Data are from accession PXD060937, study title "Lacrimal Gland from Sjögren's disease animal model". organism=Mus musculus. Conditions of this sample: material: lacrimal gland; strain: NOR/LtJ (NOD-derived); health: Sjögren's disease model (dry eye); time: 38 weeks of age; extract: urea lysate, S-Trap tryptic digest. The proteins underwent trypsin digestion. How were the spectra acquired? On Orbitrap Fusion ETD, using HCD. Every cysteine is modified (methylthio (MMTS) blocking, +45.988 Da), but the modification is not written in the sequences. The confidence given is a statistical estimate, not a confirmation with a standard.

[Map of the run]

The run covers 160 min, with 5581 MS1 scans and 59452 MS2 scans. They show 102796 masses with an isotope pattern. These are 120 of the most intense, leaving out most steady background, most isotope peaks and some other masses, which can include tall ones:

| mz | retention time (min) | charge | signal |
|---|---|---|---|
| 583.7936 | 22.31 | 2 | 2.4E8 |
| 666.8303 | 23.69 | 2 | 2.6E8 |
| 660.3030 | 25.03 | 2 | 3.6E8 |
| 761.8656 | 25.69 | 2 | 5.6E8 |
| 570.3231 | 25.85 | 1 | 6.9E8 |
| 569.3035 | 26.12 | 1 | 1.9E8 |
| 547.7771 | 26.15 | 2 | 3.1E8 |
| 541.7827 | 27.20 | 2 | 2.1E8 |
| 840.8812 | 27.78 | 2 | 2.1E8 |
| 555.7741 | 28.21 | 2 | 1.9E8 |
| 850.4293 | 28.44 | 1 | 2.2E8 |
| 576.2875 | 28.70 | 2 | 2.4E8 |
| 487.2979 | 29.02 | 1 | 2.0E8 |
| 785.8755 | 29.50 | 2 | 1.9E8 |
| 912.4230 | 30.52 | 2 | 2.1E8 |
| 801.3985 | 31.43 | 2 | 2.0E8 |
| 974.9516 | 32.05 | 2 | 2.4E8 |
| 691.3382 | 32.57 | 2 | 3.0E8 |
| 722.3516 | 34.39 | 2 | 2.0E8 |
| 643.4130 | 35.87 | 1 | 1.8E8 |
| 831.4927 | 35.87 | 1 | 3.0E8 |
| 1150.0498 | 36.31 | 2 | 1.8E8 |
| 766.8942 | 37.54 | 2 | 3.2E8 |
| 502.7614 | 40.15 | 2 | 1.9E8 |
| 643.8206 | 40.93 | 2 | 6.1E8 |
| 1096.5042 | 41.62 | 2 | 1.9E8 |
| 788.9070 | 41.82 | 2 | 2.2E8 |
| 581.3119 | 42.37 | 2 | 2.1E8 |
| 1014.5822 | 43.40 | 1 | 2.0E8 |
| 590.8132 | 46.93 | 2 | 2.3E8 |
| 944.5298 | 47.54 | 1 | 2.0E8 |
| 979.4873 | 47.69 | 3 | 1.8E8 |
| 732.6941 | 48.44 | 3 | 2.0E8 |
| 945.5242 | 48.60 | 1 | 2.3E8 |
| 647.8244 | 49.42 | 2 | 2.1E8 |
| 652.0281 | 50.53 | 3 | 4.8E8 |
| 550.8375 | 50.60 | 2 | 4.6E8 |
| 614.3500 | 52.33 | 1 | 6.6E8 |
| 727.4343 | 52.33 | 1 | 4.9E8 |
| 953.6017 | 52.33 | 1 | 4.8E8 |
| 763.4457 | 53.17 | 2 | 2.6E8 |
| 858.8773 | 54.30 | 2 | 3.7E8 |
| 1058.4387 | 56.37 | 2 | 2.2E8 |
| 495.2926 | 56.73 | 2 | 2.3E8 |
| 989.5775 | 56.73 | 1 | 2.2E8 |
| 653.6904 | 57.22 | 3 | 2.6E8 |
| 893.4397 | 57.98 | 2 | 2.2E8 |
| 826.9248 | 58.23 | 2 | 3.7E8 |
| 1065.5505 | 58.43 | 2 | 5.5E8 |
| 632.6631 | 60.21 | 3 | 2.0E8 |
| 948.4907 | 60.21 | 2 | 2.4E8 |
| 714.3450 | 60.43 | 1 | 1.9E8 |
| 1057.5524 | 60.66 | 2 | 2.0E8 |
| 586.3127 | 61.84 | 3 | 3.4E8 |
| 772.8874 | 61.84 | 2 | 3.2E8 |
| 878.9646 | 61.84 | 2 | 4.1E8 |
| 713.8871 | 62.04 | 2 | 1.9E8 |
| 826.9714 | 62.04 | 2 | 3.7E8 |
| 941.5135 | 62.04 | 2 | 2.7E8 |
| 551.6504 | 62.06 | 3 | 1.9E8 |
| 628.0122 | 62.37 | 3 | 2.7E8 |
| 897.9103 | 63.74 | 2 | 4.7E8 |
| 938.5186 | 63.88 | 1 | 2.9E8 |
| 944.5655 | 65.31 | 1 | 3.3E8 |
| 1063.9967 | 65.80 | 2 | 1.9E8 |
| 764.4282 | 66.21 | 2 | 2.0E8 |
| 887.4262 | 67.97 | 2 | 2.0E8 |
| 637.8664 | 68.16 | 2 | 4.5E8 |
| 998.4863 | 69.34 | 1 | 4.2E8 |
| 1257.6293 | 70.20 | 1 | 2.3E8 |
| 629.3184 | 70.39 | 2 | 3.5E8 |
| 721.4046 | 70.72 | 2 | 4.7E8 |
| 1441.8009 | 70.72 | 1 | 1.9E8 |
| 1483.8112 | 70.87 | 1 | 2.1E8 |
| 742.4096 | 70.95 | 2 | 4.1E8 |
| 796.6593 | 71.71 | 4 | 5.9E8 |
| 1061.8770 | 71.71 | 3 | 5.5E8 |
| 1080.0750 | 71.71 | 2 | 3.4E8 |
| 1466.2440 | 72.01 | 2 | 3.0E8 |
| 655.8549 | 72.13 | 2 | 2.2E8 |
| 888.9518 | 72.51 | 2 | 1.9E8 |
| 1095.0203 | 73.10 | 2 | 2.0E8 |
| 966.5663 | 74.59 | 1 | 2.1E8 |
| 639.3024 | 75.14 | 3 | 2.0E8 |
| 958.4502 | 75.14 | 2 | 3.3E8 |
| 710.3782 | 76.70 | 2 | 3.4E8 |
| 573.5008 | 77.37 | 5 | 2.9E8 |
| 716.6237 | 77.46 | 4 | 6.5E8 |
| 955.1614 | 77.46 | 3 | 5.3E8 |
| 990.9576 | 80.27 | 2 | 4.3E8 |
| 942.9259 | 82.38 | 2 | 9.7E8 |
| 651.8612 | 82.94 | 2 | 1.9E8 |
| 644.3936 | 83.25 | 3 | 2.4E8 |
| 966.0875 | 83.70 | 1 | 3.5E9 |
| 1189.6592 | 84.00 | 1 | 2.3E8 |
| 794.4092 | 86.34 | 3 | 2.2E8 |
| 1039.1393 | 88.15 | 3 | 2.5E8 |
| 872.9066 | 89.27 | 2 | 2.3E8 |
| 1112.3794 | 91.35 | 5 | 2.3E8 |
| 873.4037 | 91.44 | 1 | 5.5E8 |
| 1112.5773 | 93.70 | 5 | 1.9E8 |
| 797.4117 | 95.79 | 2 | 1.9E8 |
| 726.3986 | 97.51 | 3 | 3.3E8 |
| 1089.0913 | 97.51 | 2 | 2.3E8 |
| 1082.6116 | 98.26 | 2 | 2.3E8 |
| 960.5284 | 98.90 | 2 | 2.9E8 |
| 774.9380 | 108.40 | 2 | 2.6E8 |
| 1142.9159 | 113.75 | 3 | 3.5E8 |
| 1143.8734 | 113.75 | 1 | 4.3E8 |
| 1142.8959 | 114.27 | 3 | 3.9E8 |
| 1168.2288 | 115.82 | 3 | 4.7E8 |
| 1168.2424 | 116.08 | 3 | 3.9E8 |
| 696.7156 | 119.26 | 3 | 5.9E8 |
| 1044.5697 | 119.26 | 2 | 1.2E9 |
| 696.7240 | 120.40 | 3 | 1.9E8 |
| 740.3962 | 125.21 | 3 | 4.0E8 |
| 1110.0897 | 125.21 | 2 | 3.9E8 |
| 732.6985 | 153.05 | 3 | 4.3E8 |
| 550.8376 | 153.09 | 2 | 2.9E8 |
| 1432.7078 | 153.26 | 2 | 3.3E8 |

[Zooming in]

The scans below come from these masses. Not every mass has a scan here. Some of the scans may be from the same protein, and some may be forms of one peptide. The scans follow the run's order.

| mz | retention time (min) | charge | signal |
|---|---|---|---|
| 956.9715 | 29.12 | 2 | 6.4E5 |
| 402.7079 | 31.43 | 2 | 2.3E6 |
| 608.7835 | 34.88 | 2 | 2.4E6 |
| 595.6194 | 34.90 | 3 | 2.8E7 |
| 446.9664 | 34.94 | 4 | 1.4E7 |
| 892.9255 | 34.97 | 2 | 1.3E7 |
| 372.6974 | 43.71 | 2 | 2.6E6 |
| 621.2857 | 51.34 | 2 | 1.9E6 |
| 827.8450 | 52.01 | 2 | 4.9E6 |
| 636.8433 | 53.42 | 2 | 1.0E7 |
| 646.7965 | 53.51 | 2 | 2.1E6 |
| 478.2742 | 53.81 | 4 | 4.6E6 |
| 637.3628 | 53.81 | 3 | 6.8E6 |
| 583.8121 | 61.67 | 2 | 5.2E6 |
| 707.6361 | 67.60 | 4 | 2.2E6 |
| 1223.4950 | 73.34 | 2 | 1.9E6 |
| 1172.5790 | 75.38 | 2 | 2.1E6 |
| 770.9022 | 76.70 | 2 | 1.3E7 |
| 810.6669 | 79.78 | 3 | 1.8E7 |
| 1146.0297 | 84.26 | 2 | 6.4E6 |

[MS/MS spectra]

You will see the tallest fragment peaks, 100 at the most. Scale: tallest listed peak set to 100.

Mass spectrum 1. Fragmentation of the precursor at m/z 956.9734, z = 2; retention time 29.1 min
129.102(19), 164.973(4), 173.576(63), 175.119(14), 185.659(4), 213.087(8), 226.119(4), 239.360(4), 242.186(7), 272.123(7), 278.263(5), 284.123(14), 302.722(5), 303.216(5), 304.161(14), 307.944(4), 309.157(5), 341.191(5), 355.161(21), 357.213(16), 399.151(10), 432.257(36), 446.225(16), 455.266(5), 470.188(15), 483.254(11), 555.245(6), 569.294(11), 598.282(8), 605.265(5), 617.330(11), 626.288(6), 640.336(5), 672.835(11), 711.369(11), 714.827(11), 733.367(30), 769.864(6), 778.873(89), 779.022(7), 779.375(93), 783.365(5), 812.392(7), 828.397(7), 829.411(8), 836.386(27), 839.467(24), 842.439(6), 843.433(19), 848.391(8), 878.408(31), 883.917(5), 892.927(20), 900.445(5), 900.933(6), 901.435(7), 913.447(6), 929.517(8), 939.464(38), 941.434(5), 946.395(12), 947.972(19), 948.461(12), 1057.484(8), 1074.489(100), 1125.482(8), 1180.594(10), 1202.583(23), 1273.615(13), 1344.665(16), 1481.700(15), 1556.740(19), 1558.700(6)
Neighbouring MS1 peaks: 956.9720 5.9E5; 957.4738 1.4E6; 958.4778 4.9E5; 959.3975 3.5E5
Likeliest peptide: none found

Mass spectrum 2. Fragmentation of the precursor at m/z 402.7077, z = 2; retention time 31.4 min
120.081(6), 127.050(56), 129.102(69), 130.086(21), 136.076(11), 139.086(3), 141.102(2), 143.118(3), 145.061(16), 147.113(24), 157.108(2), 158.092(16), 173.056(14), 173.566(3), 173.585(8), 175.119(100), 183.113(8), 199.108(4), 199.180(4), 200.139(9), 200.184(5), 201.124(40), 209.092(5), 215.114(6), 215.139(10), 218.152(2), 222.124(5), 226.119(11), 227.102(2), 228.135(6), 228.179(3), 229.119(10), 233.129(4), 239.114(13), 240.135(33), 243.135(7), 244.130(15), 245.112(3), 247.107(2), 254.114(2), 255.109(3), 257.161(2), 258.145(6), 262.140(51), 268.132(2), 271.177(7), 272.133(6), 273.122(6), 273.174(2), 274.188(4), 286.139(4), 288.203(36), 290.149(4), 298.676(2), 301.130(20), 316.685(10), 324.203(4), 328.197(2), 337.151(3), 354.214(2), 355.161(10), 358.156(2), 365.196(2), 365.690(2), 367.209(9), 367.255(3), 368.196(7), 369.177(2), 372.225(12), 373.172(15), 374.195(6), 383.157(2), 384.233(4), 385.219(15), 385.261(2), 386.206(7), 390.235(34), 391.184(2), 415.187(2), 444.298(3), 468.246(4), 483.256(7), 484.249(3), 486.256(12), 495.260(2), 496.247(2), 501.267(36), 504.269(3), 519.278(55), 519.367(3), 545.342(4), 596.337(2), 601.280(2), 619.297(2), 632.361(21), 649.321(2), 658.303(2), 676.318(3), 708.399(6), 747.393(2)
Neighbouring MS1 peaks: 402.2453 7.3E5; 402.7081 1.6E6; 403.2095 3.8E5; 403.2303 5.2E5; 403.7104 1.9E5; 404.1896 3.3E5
Likeliest peptide: GDLEKDK (99%)
Peak identities: 129.102: y1-H2O, 130.086: y1-NH3, 145.061: a2, 147.113: y1, 173.056: b2, 244.130: y2-H2O, 245.112: y2-NH3, 258.145: a3, 262.140: y2, 268.132: b3-H2O, 286.139: b3, 316.685: y5++, 355.161: int. EKD-H2O, 365.196: y6-H2O++, 372.225: y3-H2O, 373.172: int. EKD, 374.195: y6++, 390.235: y3, 415.187: b4, 486.256: int. DLEK, 501.267: y4-H2O, 519.278: y4, 632.361: y5, 658.303: b6, 747.393: y6

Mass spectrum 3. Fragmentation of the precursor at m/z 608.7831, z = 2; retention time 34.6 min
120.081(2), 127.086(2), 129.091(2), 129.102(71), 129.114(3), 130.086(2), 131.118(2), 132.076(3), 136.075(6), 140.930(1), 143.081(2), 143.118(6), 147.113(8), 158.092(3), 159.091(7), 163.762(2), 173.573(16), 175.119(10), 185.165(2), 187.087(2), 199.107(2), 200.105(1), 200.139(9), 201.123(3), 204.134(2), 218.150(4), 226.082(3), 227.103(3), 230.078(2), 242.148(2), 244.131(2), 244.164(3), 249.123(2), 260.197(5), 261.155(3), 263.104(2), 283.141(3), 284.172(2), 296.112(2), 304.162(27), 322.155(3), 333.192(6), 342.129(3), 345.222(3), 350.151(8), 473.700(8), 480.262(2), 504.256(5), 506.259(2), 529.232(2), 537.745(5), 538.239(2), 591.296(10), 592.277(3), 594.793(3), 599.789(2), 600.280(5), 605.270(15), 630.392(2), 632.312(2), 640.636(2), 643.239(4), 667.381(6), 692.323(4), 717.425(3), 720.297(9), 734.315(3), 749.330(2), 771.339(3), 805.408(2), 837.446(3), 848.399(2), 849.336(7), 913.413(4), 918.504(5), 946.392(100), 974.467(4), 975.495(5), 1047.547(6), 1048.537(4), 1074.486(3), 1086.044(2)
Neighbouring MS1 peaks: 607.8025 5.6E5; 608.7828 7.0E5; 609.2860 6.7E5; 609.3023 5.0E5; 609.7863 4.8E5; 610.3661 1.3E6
Likeliest peptide: AAKPEDWDER (99%)
Peak identities: 129.114: immonium R, 143.081: b2, 158.092: y1-NH3, 159.091: immonium W, 175.119: y1, 199.107: int. PE-CO, 200.139: int. AK, 227.103: int. PE, 304.162: y2, 342.129: int. PED, 473.700: y7++, 529.232: y8-NH3++, 537.745: y8++, 605.270: y4, 643.239: int. PEDWD, 720.297: y5, 849.336: y6, 913.413: b8, 946.392: y7, 1074.486: y8

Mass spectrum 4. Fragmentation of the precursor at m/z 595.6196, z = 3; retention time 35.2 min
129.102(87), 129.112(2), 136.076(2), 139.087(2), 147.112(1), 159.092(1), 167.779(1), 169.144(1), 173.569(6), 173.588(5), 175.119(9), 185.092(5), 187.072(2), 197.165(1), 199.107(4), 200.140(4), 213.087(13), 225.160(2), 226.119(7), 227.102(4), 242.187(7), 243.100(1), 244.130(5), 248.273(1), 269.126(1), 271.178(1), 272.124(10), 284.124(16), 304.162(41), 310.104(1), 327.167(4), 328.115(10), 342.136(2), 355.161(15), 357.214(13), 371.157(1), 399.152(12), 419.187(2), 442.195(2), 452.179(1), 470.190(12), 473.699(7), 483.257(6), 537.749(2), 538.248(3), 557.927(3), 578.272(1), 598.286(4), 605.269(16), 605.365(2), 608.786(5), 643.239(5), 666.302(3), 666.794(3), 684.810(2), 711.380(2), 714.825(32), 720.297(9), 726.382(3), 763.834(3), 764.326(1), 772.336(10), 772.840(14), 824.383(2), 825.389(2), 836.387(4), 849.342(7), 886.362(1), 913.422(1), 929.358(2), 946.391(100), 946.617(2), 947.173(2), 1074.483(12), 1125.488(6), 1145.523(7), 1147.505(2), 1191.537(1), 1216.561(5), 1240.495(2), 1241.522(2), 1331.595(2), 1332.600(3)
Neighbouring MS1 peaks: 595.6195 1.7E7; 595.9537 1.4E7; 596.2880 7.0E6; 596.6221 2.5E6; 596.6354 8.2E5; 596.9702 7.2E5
Against scan 3, this peptide measures about 568.29 Da heavier. The two peak together, so the shorter may have broken off the longer in the ion source. The peaks in common include that scan's y2, y4, y5, y6, y7, y7++, y8 and y8++.
Likeliest peptide: IKDPDAAKPEDWDER (99%)
Peak identities: 129.112: immonium R, 159.092: immonium W, 175.119: y1, 185.092: int. DP-CO, 187.072: int. DA, 199.107: int. PE-CO, 200.140: int. AK, 213.087: int. DP, 225.160: b2-NH3, 227.102: int. PE, 242.187: b2, 244.130: int. KD, 271.178: int. AAK, 284.124: int. PDA, 304.162: y2, 328.115: int. DPD, 355.161: int. PDAA, 357.214: b3, 399.152: int. DPDA, 419.187: y3, 473.699: y7++, 483.257: int. PDAAK, 537.749: y8++, 557.927: y14+++, 605.269: y4, 608.786: y10++, 643.239: int. PEDWD, 666.302: y11++, 714.825: y12++, 720.297: y5, 763.834: y13-NH3++, 772.336: y13++, 772.840: y13++ iso1, 836.387: y14++, 849.342: y6, 929.358: y7-NH3, 946.391: y7, 1074.483: y8, 1145.523: y9, 1216.561: y10, 1331.595: y11, 1332.600: y11 iso1

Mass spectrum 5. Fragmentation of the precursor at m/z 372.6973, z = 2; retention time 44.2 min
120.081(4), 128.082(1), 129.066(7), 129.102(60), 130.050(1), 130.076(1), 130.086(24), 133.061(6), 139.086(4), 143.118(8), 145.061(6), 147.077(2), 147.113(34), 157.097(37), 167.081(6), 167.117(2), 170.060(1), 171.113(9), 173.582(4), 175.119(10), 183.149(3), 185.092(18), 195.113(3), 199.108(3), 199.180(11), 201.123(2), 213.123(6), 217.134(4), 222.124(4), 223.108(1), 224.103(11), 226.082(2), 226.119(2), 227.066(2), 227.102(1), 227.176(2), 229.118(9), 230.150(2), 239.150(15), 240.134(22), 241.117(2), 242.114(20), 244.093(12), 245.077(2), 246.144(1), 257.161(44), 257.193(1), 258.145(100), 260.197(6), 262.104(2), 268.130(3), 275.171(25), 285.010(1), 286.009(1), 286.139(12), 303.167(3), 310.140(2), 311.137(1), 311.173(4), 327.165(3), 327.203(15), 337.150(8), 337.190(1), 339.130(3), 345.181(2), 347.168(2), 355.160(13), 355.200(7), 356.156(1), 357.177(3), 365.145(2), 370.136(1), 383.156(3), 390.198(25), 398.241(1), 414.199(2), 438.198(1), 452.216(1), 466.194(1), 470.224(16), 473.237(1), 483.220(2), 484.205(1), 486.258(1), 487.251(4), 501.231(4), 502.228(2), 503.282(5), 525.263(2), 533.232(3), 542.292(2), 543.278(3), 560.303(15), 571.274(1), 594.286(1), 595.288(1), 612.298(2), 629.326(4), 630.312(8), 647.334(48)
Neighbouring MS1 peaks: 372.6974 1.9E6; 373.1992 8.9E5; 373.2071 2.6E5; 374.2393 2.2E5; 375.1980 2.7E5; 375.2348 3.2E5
Likeliest peptide: PSGLDQK (99%)
Peak identities: 129.102: y1-H2O, 130.086: y1-NH3, 143.118: int. GL-CO, 145.061: int. SG, 147.113: y1, 157.097: a2, 167.081: b2-H2O, 171.113: int. GL, 185.092: b2, 201.123: int. LD-CO, 224.103: b3-H2O, 229.118: int. LD, 242.114: b3, 244.093: int. DQ, 257.161: y2-H2O, 258.145: y2-NH3, 275.171: y2, 286.139: int. GLD, 327.203: a4, 337.190: b4-H2O, 355.200: b4, 357.177: int. LDQ, 390.198: y3, 414.199: int. GLDQ, 452.216: b5-H2O, 470.224: b5, 486.258: y4-NH3, 503.282: y4, 542.292: y5-H2O, 543.278: y5-NH3, 560.303: y5, 629.326: y6-H2O, 630.312: y6-NH3, 647.334: y6

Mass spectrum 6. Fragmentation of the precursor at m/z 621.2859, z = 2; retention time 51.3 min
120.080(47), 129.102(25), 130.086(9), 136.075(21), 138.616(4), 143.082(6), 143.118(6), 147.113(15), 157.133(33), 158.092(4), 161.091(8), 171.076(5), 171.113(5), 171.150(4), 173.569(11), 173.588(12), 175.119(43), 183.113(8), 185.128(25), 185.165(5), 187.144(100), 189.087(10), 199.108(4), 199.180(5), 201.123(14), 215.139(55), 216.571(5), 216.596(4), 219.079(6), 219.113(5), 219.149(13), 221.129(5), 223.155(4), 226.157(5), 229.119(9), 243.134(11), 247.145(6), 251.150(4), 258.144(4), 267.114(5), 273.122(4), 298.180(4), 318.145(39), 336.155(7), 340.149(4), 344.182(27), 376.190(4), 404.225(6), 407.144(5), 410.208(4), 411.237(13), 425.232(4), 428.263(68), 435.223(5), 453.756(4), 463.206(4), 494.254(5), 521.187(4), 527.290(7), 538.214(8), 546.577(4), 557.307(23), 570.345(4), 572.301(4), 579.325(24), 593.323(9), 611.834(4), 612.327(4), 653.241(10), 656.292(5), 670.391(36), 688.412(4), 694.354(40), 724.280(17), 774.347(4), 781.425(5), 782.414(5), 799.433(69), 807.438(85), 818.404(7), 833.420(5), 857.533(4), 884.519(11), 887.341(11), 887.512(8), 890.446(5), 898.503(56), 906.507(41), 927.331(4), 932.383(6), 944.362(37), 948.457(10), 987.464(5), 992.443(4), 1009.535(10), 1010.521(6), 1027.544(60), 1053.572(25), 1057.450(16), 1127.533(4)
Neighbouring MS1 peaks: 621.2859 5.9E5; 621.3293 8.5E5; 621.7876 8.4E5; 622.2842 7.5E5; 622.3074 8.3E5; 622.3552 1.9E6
Likeliest peptide: ALLGYADNQCK (99%)
Peak identities: 129.102: y1-H2O, 130.086: y1-NH3, 136.075: immonium Y, 147.113: y1, 157.133: a2, 185.128: b2, 407.144: y3-NH3, 521.187: y4-NH3, 538.214: y4, 653.241: y5, 724.280: y6, 818.404: b8, 887.341: y7, 927.331: y8-NH3, 944.362: y8, 1057.450: y9
Probably co-isolated: STFVLDEFKR, 2+, precursor 621.33. Ions: 175.119: y1, 189.087: b2, 336.155: b3, 435.223: b4, 579.325: y4, 694.354: y5, 807.438: y6, 906.507: y7, 1053.572: y8

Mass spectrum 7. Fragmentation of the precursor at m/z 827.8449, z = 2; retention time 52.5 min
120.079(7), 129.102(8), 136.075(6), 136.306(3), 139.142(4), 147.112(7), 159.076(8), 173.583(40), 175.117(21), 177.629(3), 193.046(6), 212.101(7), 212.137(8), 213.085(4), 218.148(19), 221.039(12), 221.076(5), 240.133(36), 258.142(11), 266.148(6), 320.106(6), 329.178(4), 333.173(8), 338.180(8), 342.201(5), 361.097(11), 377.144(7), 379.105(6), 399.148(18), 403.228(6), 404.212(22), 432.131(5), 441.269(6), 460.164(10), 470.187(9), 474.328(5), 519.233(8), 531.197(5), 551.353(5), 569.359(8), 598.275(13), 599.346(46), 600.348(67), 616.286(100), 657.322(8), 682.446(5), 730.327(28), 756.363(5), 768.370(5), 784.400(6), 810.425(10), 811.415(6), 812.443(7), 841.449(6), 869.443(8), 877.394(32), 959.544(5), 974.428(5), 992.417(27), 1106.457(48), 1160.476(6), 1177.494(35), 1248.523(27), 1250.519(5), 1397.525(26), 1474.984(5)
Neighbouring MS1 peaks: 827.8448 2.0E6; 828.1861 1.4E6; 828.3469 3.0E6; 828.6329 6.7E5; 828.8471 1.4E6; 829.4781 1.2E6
Likeliest peptide: GTVCAANDFNPDADAK (99%)
Peak identities: 120.079: immonium F, 129.102: y1-H2O, 147.112: y1, 159.076: b2, 193.046: int. CA-CO, 212.101: int. NP, 213.085: int. PD, 218.148: y2, 221.039: int. CA, 240.133: b3-H2O, 258.142: b3, 320.106: int. VCA, 333.173: y3, 377.144: int. NDF, 399.148: int. PDAD, 404.212: y4, 460.164: b5-H2O, 519.233: y5, 531.197: b6-H2O, 598.275: y6-H2O, 616.286: y6, 730.327: y7, 877.394: y8, 992.417: y9, 1106.457: y10, 1160.476: y11-NH3, 1177.494: y11, 1248.523: y12, 1397.525: y13

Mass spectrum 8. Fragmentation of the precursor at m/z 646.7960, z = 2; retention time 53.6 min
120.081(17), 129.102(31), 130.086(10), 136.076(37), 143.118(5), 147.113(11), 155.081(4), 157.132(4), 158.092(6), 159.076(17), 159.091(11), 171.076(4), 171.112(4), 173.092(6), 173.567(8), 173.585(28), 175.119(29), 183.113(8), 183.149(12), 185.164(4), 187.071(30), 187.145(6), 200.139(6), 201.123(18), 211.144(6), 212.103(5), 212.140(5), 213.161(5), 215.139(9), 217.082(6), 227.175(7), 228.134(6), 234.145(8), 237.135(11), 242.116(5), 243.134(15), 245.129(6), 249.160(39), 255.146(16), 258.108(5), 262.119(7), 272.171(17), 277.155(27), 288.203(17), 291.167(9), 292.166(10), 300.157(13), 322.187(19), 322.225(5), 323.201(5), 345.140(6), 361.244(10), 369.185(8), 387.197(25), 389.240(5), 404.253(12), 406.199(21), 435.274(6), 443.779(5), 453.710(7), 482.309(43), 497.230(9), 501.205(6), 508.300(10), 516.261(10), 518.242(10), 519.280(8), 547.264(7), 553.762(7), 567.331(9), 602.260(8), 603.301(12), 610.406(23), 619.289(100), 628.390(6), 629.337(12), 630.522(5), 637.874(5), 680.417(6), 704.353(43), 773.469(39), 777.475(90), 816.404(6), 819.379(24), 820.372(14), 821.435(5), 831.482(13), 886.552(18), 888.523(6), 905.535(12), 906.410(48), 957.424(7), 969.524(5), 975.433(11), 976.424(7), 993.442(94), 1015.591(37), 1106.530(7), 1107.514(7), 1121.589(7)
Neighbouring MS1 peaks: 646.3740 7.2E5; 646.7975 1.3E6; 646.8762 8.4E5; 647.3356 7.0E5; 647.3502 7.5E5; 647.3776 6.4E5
Likeliest peptide: DALSSDTSGHFR (99%)
Peak identities: 120.081: immonium F, 158.092: y1-NH3, 159.076: a2, 175.119: y1, 187.071: b2, 300.157: b3, 322.187: y2, 453.710: y8++, 497.230: y9++, 516.261: y4, 553.762: y10++, 603.301: y5, 704.353: y6, 819.379: y7, 906.410: y8, 975.433: y9-H2O, 976.424: y9-NH3, 993.442: y9, 1106.530: y10

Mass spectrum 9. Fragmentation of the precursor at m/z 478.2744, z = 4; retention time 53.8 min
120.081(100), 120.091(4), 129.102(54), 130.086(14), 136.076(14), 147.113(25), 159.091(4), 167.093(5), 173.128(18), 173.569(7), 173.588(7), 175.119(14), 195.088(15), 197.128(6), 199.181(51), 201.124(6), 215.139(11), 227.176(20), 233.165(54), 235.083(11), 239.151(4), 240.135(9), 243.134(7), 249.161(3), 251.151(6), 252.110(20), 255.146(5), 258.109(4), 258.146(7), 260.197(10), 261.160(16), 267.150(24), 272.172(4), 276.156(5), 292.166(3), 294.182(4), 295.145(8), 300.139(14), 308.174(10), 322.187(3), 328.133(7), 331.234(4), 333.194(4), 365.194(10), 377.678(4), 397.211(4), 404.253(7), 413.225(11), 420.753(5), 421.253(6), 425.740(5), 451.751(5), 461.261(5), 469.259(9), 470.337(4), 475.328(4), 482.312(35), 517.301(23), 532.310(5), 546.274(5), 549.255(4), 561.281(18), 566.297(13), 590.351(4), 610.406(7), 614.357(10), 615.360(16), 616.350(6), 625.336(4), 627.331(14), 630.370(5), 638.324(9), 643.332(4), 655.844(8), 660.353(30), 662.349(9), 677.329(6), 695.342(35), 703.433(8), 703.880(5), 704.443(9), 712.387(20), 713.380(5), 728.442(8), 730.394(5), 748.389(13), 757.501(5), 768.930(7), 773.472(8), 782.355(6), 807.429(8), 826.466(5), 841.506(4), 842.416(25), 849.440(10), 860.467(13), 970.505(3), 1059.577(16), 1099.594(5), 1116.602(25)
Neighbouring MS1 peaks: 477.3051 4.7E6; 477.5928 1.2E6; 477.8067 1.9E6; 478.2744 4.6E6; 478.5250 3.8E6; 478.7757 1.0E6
Likeliest peptide: LLFILGHGPLTSEQKEK (99%)
Peak identities: 120.081: immonium F, 129.102: y1-H2O, 130.086: y1-NH3, 147.113: y1, 199.181: a2, 227.176: b2, 252.110: int. GHG, 258.146: y2-H2O, 276.156: y2, 308.174: int. LGH, 365.194: int. LGHG, 404.253: y3, 532.310: y4, 627.331: y11++, 655.844: y12++, 703.880: y13-NH3++, 712.387: y13++, 748.389: y6, 768.930: y14++, 849.440: y7, 1059.577: y9, 1116.602: y10

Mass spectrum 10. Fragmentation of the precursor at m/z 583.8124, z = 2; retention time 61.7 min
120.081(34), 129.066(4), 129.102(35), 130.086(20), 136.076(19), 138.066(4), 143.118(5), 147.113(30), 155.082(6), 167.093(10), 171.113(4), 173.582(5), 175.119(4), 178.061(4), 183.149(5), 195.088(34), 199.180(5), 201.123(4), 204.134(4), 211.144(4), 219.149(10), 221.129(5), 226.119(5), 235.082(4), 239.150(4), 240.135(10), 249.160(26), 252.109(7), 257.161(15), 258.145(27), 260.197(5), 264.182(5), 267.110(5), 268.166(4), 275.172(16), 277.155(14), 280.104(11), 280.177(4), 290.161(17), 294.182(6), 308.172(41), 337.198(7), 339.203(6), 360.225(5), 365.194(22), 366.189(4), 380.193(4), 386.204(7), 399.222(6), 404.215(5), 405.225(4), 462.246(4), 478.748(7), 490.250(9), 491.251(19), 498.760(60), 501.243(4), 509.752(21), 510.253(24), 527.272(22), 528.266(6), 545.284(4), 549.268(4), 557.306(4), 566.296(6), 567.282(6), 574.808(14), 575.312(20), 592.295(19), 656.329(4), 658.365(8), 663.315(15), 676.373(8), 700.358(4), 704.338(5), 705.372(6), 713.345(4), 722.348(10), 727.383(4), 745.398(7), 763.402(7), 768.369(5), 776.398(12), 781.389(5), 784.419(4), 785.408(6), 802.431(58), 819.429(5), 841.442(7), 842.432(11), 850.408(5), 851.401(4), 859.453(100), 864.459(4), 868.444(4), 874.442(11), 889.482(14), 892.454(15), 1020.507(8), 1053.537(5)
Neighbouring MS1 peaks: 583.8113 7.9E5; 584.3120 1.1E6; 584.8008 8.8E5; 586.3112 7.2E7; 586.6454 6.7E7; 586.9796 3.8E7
Likeliest peptide: LGHGPLTSEQK (99%)
Peak identities: 129.102: y1-H2O, 130.086: y1-NH3, 143.118: a2, 147.113: y1, 155.082: int. GP, 167.093: int. GH-CO, 171.113: b2, 183.149: int. PL-CO, 195.088: int. GH, 211.144: int. PL, 252.109: int. GHG, 257.161: y2-H2O, 258.145: y2-NH3, 268.166: int. GPL, 275.172: y2, 280.177: a3, 290.161: b3-H2O, 308.172: b3, 337.198: a4, 365.194: b4, 386.204: y3-H2O, 399.222: int. PLTS, 404.215: y3, 405.225: int. HGPL, 462.246: b5, 490.250: y9-NH3++, 491.251: y4, 498.760: y9++, 527.272: y10++, 528.266: int. PLTSE, 574.808: precursor-H2O++, 592.295: y5, 656.329: int. PLTSEQ, 658.365: b7-H2O, 676.373: b7, 705.372: y6, 745.398: b8-H2O, 784.419: y7-H2O, 785.408: y7-NH3, 802.431: y7, 841.442: y8-H2O, 842.432: y8-NH3, 859.453: y8, 864.459: a9, 874.442: b9-H2O, 892.454: b9, 1020.507: b10, 1053.537: y10

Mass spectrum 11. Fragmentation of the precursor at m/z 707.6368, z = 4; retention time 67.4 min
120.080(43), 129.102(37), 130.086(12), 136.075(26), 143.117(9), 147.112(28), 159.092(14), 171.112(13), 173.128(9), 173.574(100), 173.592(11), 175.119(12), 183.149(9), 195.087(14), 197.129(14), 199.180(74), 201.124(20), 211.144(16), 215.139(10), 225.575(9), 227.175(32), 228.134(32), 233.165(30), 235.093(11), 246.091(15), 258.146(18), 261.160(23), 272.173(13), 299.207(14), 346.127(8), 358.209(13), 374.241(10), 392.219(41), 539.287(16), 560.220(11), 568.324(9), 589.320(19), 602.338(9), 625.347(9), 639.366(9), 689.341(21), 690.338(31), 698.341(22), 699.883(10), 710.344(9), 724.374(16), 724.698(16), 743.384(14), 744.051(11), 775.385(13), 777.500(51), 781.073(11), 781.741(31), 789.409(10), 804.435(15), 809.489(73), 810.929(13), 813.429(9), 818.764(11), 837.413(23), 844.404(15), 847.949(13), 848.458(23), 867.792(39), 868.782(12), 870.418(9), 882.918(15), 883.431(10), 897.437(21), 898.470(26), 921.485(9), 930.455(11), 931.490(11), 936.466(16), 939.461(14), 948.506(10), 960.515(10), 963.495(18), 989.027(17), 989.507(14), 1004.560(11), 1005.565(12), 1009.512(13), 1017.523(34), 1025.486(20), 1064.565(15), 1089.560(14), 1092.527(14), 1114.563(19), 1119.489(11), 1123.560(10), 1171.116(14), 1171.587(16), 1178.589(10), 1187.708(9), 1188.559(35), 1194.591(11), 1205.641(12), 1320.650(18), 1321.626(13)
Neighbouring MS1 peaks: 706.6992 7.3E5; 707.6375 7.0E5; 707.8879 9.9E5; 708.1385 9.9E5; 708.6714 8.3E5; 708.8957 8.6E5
Relative to scan 9, this peptide measures about 917.45 Da heavier. Shared peaks include that scan's b2 and y1. Moved by the same mass, divided by the ion's charge: that scan's y12++ to 1114.563 (y20++ here), y13++ to 1171.116 (y21++ here).
Likeliest peptide: LLFILGHGPLTSEQKEKFAELAEEK (99%)
Peak identities: 120.080: immonium F, 129.102: y1-H2O, 130.086: y1-NH3, 147.112: y1, 199.180: a2, 227.175: b2, 258.146: y2-H2O, 374.241: b3, 589.320: y5, 724.374: y19+++, 743.384: y20+++, 781.073: y21+++, 789.409: y7, 818.764: y22+++, 867.792: y23+++, 931.490: y16-H2O++, 936.466: y8, 989.027: y17++, 1017.523: y18++, 1064.565: y9, 1114.563: y20++, 1171.116: y21++
Probably co-isolated: MNLSEEVDLEDYVARPDK, 3+, precursor 708.34. Ions: 246.091: b2, 848.458: y7, 963.495: y8, 1092.527: y9, 1320.650: y11

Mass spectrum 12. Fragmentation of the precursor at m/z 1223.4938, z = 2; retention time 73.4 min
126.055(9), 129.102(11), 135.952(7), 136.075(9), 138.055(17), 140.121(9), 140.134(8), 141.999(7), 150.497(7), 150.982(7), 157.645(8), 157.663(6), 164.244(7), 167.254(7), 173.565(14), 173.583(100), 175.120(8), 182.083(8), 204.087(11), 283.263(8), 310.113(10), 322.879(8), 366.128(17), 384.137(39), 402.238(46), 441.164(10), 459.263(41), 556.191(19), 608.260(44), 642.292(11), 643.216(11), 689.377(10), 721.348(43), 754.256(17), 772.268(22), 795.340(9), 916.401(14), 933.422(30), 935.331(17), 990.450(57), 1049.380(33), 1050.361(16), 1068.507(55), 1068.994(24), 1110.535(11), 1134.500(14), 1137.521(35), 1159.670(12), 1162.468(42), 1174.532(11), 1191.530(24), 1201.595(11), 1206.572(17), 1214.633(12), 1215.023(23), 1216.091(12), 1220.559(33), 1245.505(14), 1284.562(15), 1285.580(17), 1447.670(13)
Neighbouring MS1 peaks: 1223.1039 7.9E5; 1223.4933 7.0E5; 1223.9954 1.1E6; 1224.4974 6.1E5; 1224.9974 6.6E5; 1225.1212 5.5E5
Likeliest peptide: DMHGDSEYNIM(+15.99)FGPDICGPGTK (99%)
Peak identities: 129.102: y1-H2O, 136.075: immonium Y, 366.128: b3-H2O, 384.137: b3, 402.238: y4, 441.164: b4, 459.263: y5, 556.191: b5, 608.260: y6, 643.216: b6, 721.348: y7, 754.256: b7-H2O, 772.268: b7, 916.401: y9-NH3, 933.422: y9, 935.331: b8, 990.450: y10, 1049.380: b9, 1137.521: y11, 1162.468: b10, 1220.559: y12-CH4SO, 1245.505: b11-CH4SO, 1284.562: y12

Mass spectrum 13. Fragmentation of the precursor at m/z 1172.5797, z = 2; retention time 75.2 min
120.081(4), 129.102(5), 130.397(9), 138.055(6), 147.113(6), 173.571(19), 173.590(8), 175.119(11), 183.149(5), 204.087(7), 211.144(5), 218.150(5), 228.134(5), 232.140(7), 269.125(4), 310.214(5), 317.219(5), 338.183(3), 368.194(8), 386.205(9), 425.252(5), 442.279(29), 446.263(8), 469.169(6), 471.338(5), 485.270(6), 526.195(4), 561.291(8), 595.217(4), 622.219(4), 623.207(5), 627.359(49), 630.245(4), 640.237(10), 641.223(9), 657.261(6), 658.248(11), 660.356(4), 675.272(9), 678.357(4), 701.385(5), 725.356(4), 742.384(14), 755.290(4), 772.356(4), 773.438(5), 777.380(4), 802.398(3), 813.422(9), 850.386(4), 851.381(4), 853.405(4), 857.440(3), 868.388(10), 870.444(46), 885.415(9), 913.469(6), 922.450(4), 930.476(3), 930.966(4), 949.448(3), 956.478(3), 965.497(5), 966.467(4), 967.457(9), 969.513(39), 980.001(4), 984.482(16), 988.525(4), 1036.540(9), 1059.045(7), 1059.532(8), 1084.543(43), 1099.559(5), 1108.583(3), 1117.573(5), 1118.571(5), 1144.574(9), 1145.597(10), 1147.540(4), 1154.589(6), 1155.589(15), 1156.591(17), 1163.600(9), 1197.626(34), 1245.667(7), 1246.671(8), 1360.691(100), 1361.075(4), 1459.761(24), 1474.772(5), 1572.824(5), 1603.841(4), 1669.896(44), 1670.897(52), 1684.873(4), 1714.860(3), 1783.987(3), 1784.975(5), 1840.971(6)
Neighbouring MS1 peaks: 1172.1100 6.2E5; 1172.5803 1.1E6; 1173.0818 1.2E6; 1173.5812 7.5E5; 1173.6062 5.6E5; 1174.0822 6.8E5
Likeliest peptide: GANSSSGNPLVYLDVGADGQPLGR (99%)
Peak identities: 175.119: y1, 183.149: int. PL-CO, 211.144: int. PL, 228.134: int. VGA, 232.140: y2, 269.125: int. GNP, 310.214: int. PLV, 425.252: y4-NH3, 442.279: y4, 627.359: y6, 657.261: b8-H2O, 658.248: b8-NH3, 675.272: b8, 701.385: int. PLVYLD, 725.356: y7-NH3, 742.384: y7, 755.290: b9-NH3, 813.422: y8, 868.388: b10-NH3, 870.444: y9, 885.415: b10, 956.478: a11, 966.467: b11-H2O, 967.457: b11-NH3, 969.513: y10, 984.482: b11, 1084.543: y11, 1099.559: y22-H2O++, 1147.540: b12, 1197.626: y12, 1360.691: y13, 1459.761: y14, 1669.896: y16, 1670.897: y16 iso1, 1840.971: y18

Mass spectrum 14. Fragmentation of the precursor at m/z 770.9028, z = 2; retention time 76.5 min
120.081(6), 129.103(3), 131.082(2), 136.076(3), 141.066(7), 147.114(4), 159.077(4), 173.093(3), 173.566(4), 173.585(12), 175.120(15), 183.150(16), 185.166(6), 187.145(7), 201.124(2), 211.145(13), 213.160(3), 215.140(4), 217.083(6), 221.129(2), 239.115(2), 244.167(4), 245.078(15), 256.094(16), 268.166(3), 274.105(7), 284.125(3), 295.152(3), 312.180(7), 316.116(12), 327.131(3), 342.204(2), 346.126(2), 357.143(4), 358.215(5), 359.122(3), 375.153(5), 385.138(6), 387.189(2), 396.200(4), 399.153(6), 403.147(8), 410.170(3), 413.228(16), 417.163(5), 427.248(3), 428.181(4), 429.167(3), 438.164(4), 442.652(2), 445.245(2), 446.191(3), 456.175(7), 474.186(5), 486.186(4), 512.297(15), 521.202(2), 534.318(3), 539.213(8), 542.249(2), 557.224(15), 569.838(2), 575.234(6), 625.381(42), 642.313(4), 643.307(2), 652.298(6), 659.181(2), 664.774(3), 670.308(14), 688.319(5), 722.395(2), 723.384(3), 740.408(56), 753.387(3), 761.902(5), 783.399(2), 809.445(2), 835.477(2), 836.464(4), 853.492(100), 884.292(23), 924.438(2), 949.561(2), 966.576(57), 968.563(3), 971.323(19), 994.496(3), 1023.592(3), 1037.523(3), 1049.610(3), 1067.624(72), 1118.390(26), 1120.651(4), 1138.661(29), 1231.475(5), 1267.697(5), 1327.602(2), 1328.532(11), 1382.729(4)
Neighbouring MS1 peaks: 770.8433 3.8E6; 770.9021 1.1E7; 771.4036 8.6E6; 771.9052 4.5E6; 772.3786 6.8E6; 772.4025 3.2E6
Likeliest peptide: GTDEATIIDIVTHR (99%)
Peak identities: 131.082: a2, 141.066: b2-H2O, 159.077: b2, 173.093: int. AT, 175.120: y1, 185.166: int. IV-CO, 187.145: int. TI-CO, 201.124: int. VT, 213.160: int. IV, 215.140: int. TI, 217.083: int. TD, 239.115: int. TH, 245.078: int. DE, 256.094: b3-H2O, 274.105: b3, 295.152: y2-NH3, 312.180: y2, 316.116: int. DEA, 342.204: int. IID, 346.126: int. TDE, 375.153: a4, 385.138: b4-H2O, 396.200: y3-NH3, 403.147: b4, 413.228: y3, 417.163: int. TDEA, 427.248: y7++, 446.191: a5, 456.175: b5-H2O, 474.186: b5, 512.297: y4, 534.318: y9++, 557.224: b6-H2O, 569.838: y10++, 575.234: b6, 625.381: y5, 670.308: b7-H2O, 688.319: b7, 722.395: y6-H2O, 723.384: y6-NH3, 740.408: y6, 761.902: precursor-H2O++, 783.399: b8-H2O, 835.477: y7-H2O, 836.464: y7-NH3, 853.492: y7, 966.576: y8, 1049.610: y9-H2O, 1067.624: y9, 1120.651: y10-H2O, 1138.661: y10, 1267.697: y11, 1382.729: y12

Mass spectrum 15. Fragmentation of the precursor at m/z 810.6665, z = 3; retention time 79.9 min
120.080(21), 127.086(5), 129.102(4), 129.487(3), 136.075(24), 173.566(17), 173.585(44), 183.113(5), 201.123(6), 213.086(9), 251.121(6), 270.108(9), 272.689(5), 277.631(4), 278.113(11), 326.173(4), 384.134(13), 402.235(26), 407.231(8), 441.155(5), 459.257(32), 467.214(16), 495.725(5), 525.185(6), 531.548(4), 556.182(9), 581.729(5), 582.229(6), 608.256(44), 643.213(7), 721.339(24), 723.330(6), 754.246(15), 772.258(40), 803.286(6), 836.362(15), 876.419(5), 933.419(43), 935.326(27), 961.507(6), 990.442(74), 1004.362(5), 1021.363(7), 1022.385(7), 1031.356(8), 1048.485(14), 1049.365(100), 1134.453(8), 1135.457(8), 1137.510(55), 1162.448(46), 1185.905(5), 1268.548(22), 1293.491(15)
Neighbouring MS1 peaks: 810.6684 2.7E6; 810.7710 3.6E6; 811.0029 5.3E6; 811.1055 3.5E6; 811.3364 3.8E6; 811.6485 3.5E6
Compared with scan 12, the neutral mass is about 16.00 Da lighter. Recurring here: scan 12's b10, y4, y5, y6, y7, y9, y10 and y11. Moved by the same mass: that scan's y12 to 1268.548.
Likeliest peptide: DMHGDSEYNIMFGPDICGPGTK (99%)
Peak identities: 120.080: immonium F, 129.102: y1-H2O, 136.075: immonium Y, 213.086: int. PD, 270.108: int. GPD, 278.113: int. YN, 326.173: int. PDI, 384.134: b3, 402.235: y4, 441.155: b4, 459.257: y5, 467.214: y9++, 495.725: y10++, 525.185: b9++, 556.182: b5, 581.729: b10++, 582.229: b10++ iso1, 608.256: y6, 643.213: b6, 721.339: y7, 754.246: b7-H2O, 772.258: b7, 836.362: y8, 933.419: y9, 935.326: b8, 990.442: y10, 1031.356: b9-H2O, 1049.365: b9, 1134.453: a10, 1135.457: a10 iso1, 1137.510: y11, 1162.448: b10, 1268.548: y12, 1293.491: b11

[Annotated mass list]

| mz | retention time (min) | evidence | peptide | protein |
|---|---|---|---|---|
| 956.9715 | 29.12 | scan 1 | unknown | - |
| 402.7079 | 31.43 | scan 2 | GDLEKDK | Calr |
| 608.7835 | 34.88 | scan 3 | AAKPEDWDER | Calr |
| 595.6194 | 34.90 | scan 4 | IKDPDAAKPEDWDER | Calr |
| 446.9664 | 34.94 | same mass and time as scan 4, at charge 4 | IKDPDAAKPEDWDER | Calr |
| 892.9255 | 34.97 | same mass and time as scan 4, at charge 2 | IKDPDAAKPEDWDER | Calr |
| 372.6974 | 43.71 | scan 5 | PSGLDQK | Calr |
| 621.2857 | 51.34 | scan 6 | ALLGYADNQCK | Glod4 |
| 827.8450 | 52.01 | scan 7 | GTVCAANDFNPDADAK | Anxa6 |
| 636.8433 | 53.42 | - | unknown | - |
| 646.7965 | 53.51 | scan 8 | DALSSDTSGHFR | Anxa6 |
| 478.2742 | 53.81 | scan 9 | LLFILGHGPLTSEQKEK | Obp1a |
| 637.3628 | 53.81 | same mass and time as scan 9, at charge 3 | LLFILGHGPLTSEQKEK | Obp1a |
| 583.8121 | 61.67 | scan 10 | LGHGPLTSEQK | Obp1a |
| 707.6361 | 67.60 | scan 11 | LLFILGHGPLTSEQKEKFAELAEEK | Obp1a |
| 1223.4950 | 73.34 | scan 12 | DMHGDSEYNIM(+15.99)FGPDICGPGTK | Calr |
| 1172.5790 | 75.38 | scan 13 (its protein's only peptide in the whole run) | GANSSSGNPLVYLDVGADGQPLGR | Ppif (rests on one peptide) |
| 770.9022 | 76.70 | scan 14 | GTDEATIIDIVTHR | Anxa6 |
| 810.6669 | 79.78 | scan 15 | DMHGDSEYNIMFGPDICGPGTK | Calr |
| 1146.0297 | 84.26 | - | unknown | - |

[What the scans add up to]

- Scans 2, 3, 4, 5, 12 and 15: 5 peptides of Calreticulin (Calr, P14211). These scans cover residues 58-64, 114-142 and 208-222 of its 416 residues.
- Scans 7, 8 and 14: 3 peptides of Annexin A6 (Anxa6, P14824). These scans cover residues 355-370, 380-393 and 487-498 of its 673 residues.
- Scans 9, 10 and 11: 3 peptides of Odorant-binding protein 1a (Obp1a, Q9D3H2). These scans cover residues 121-145 of its 163 residues.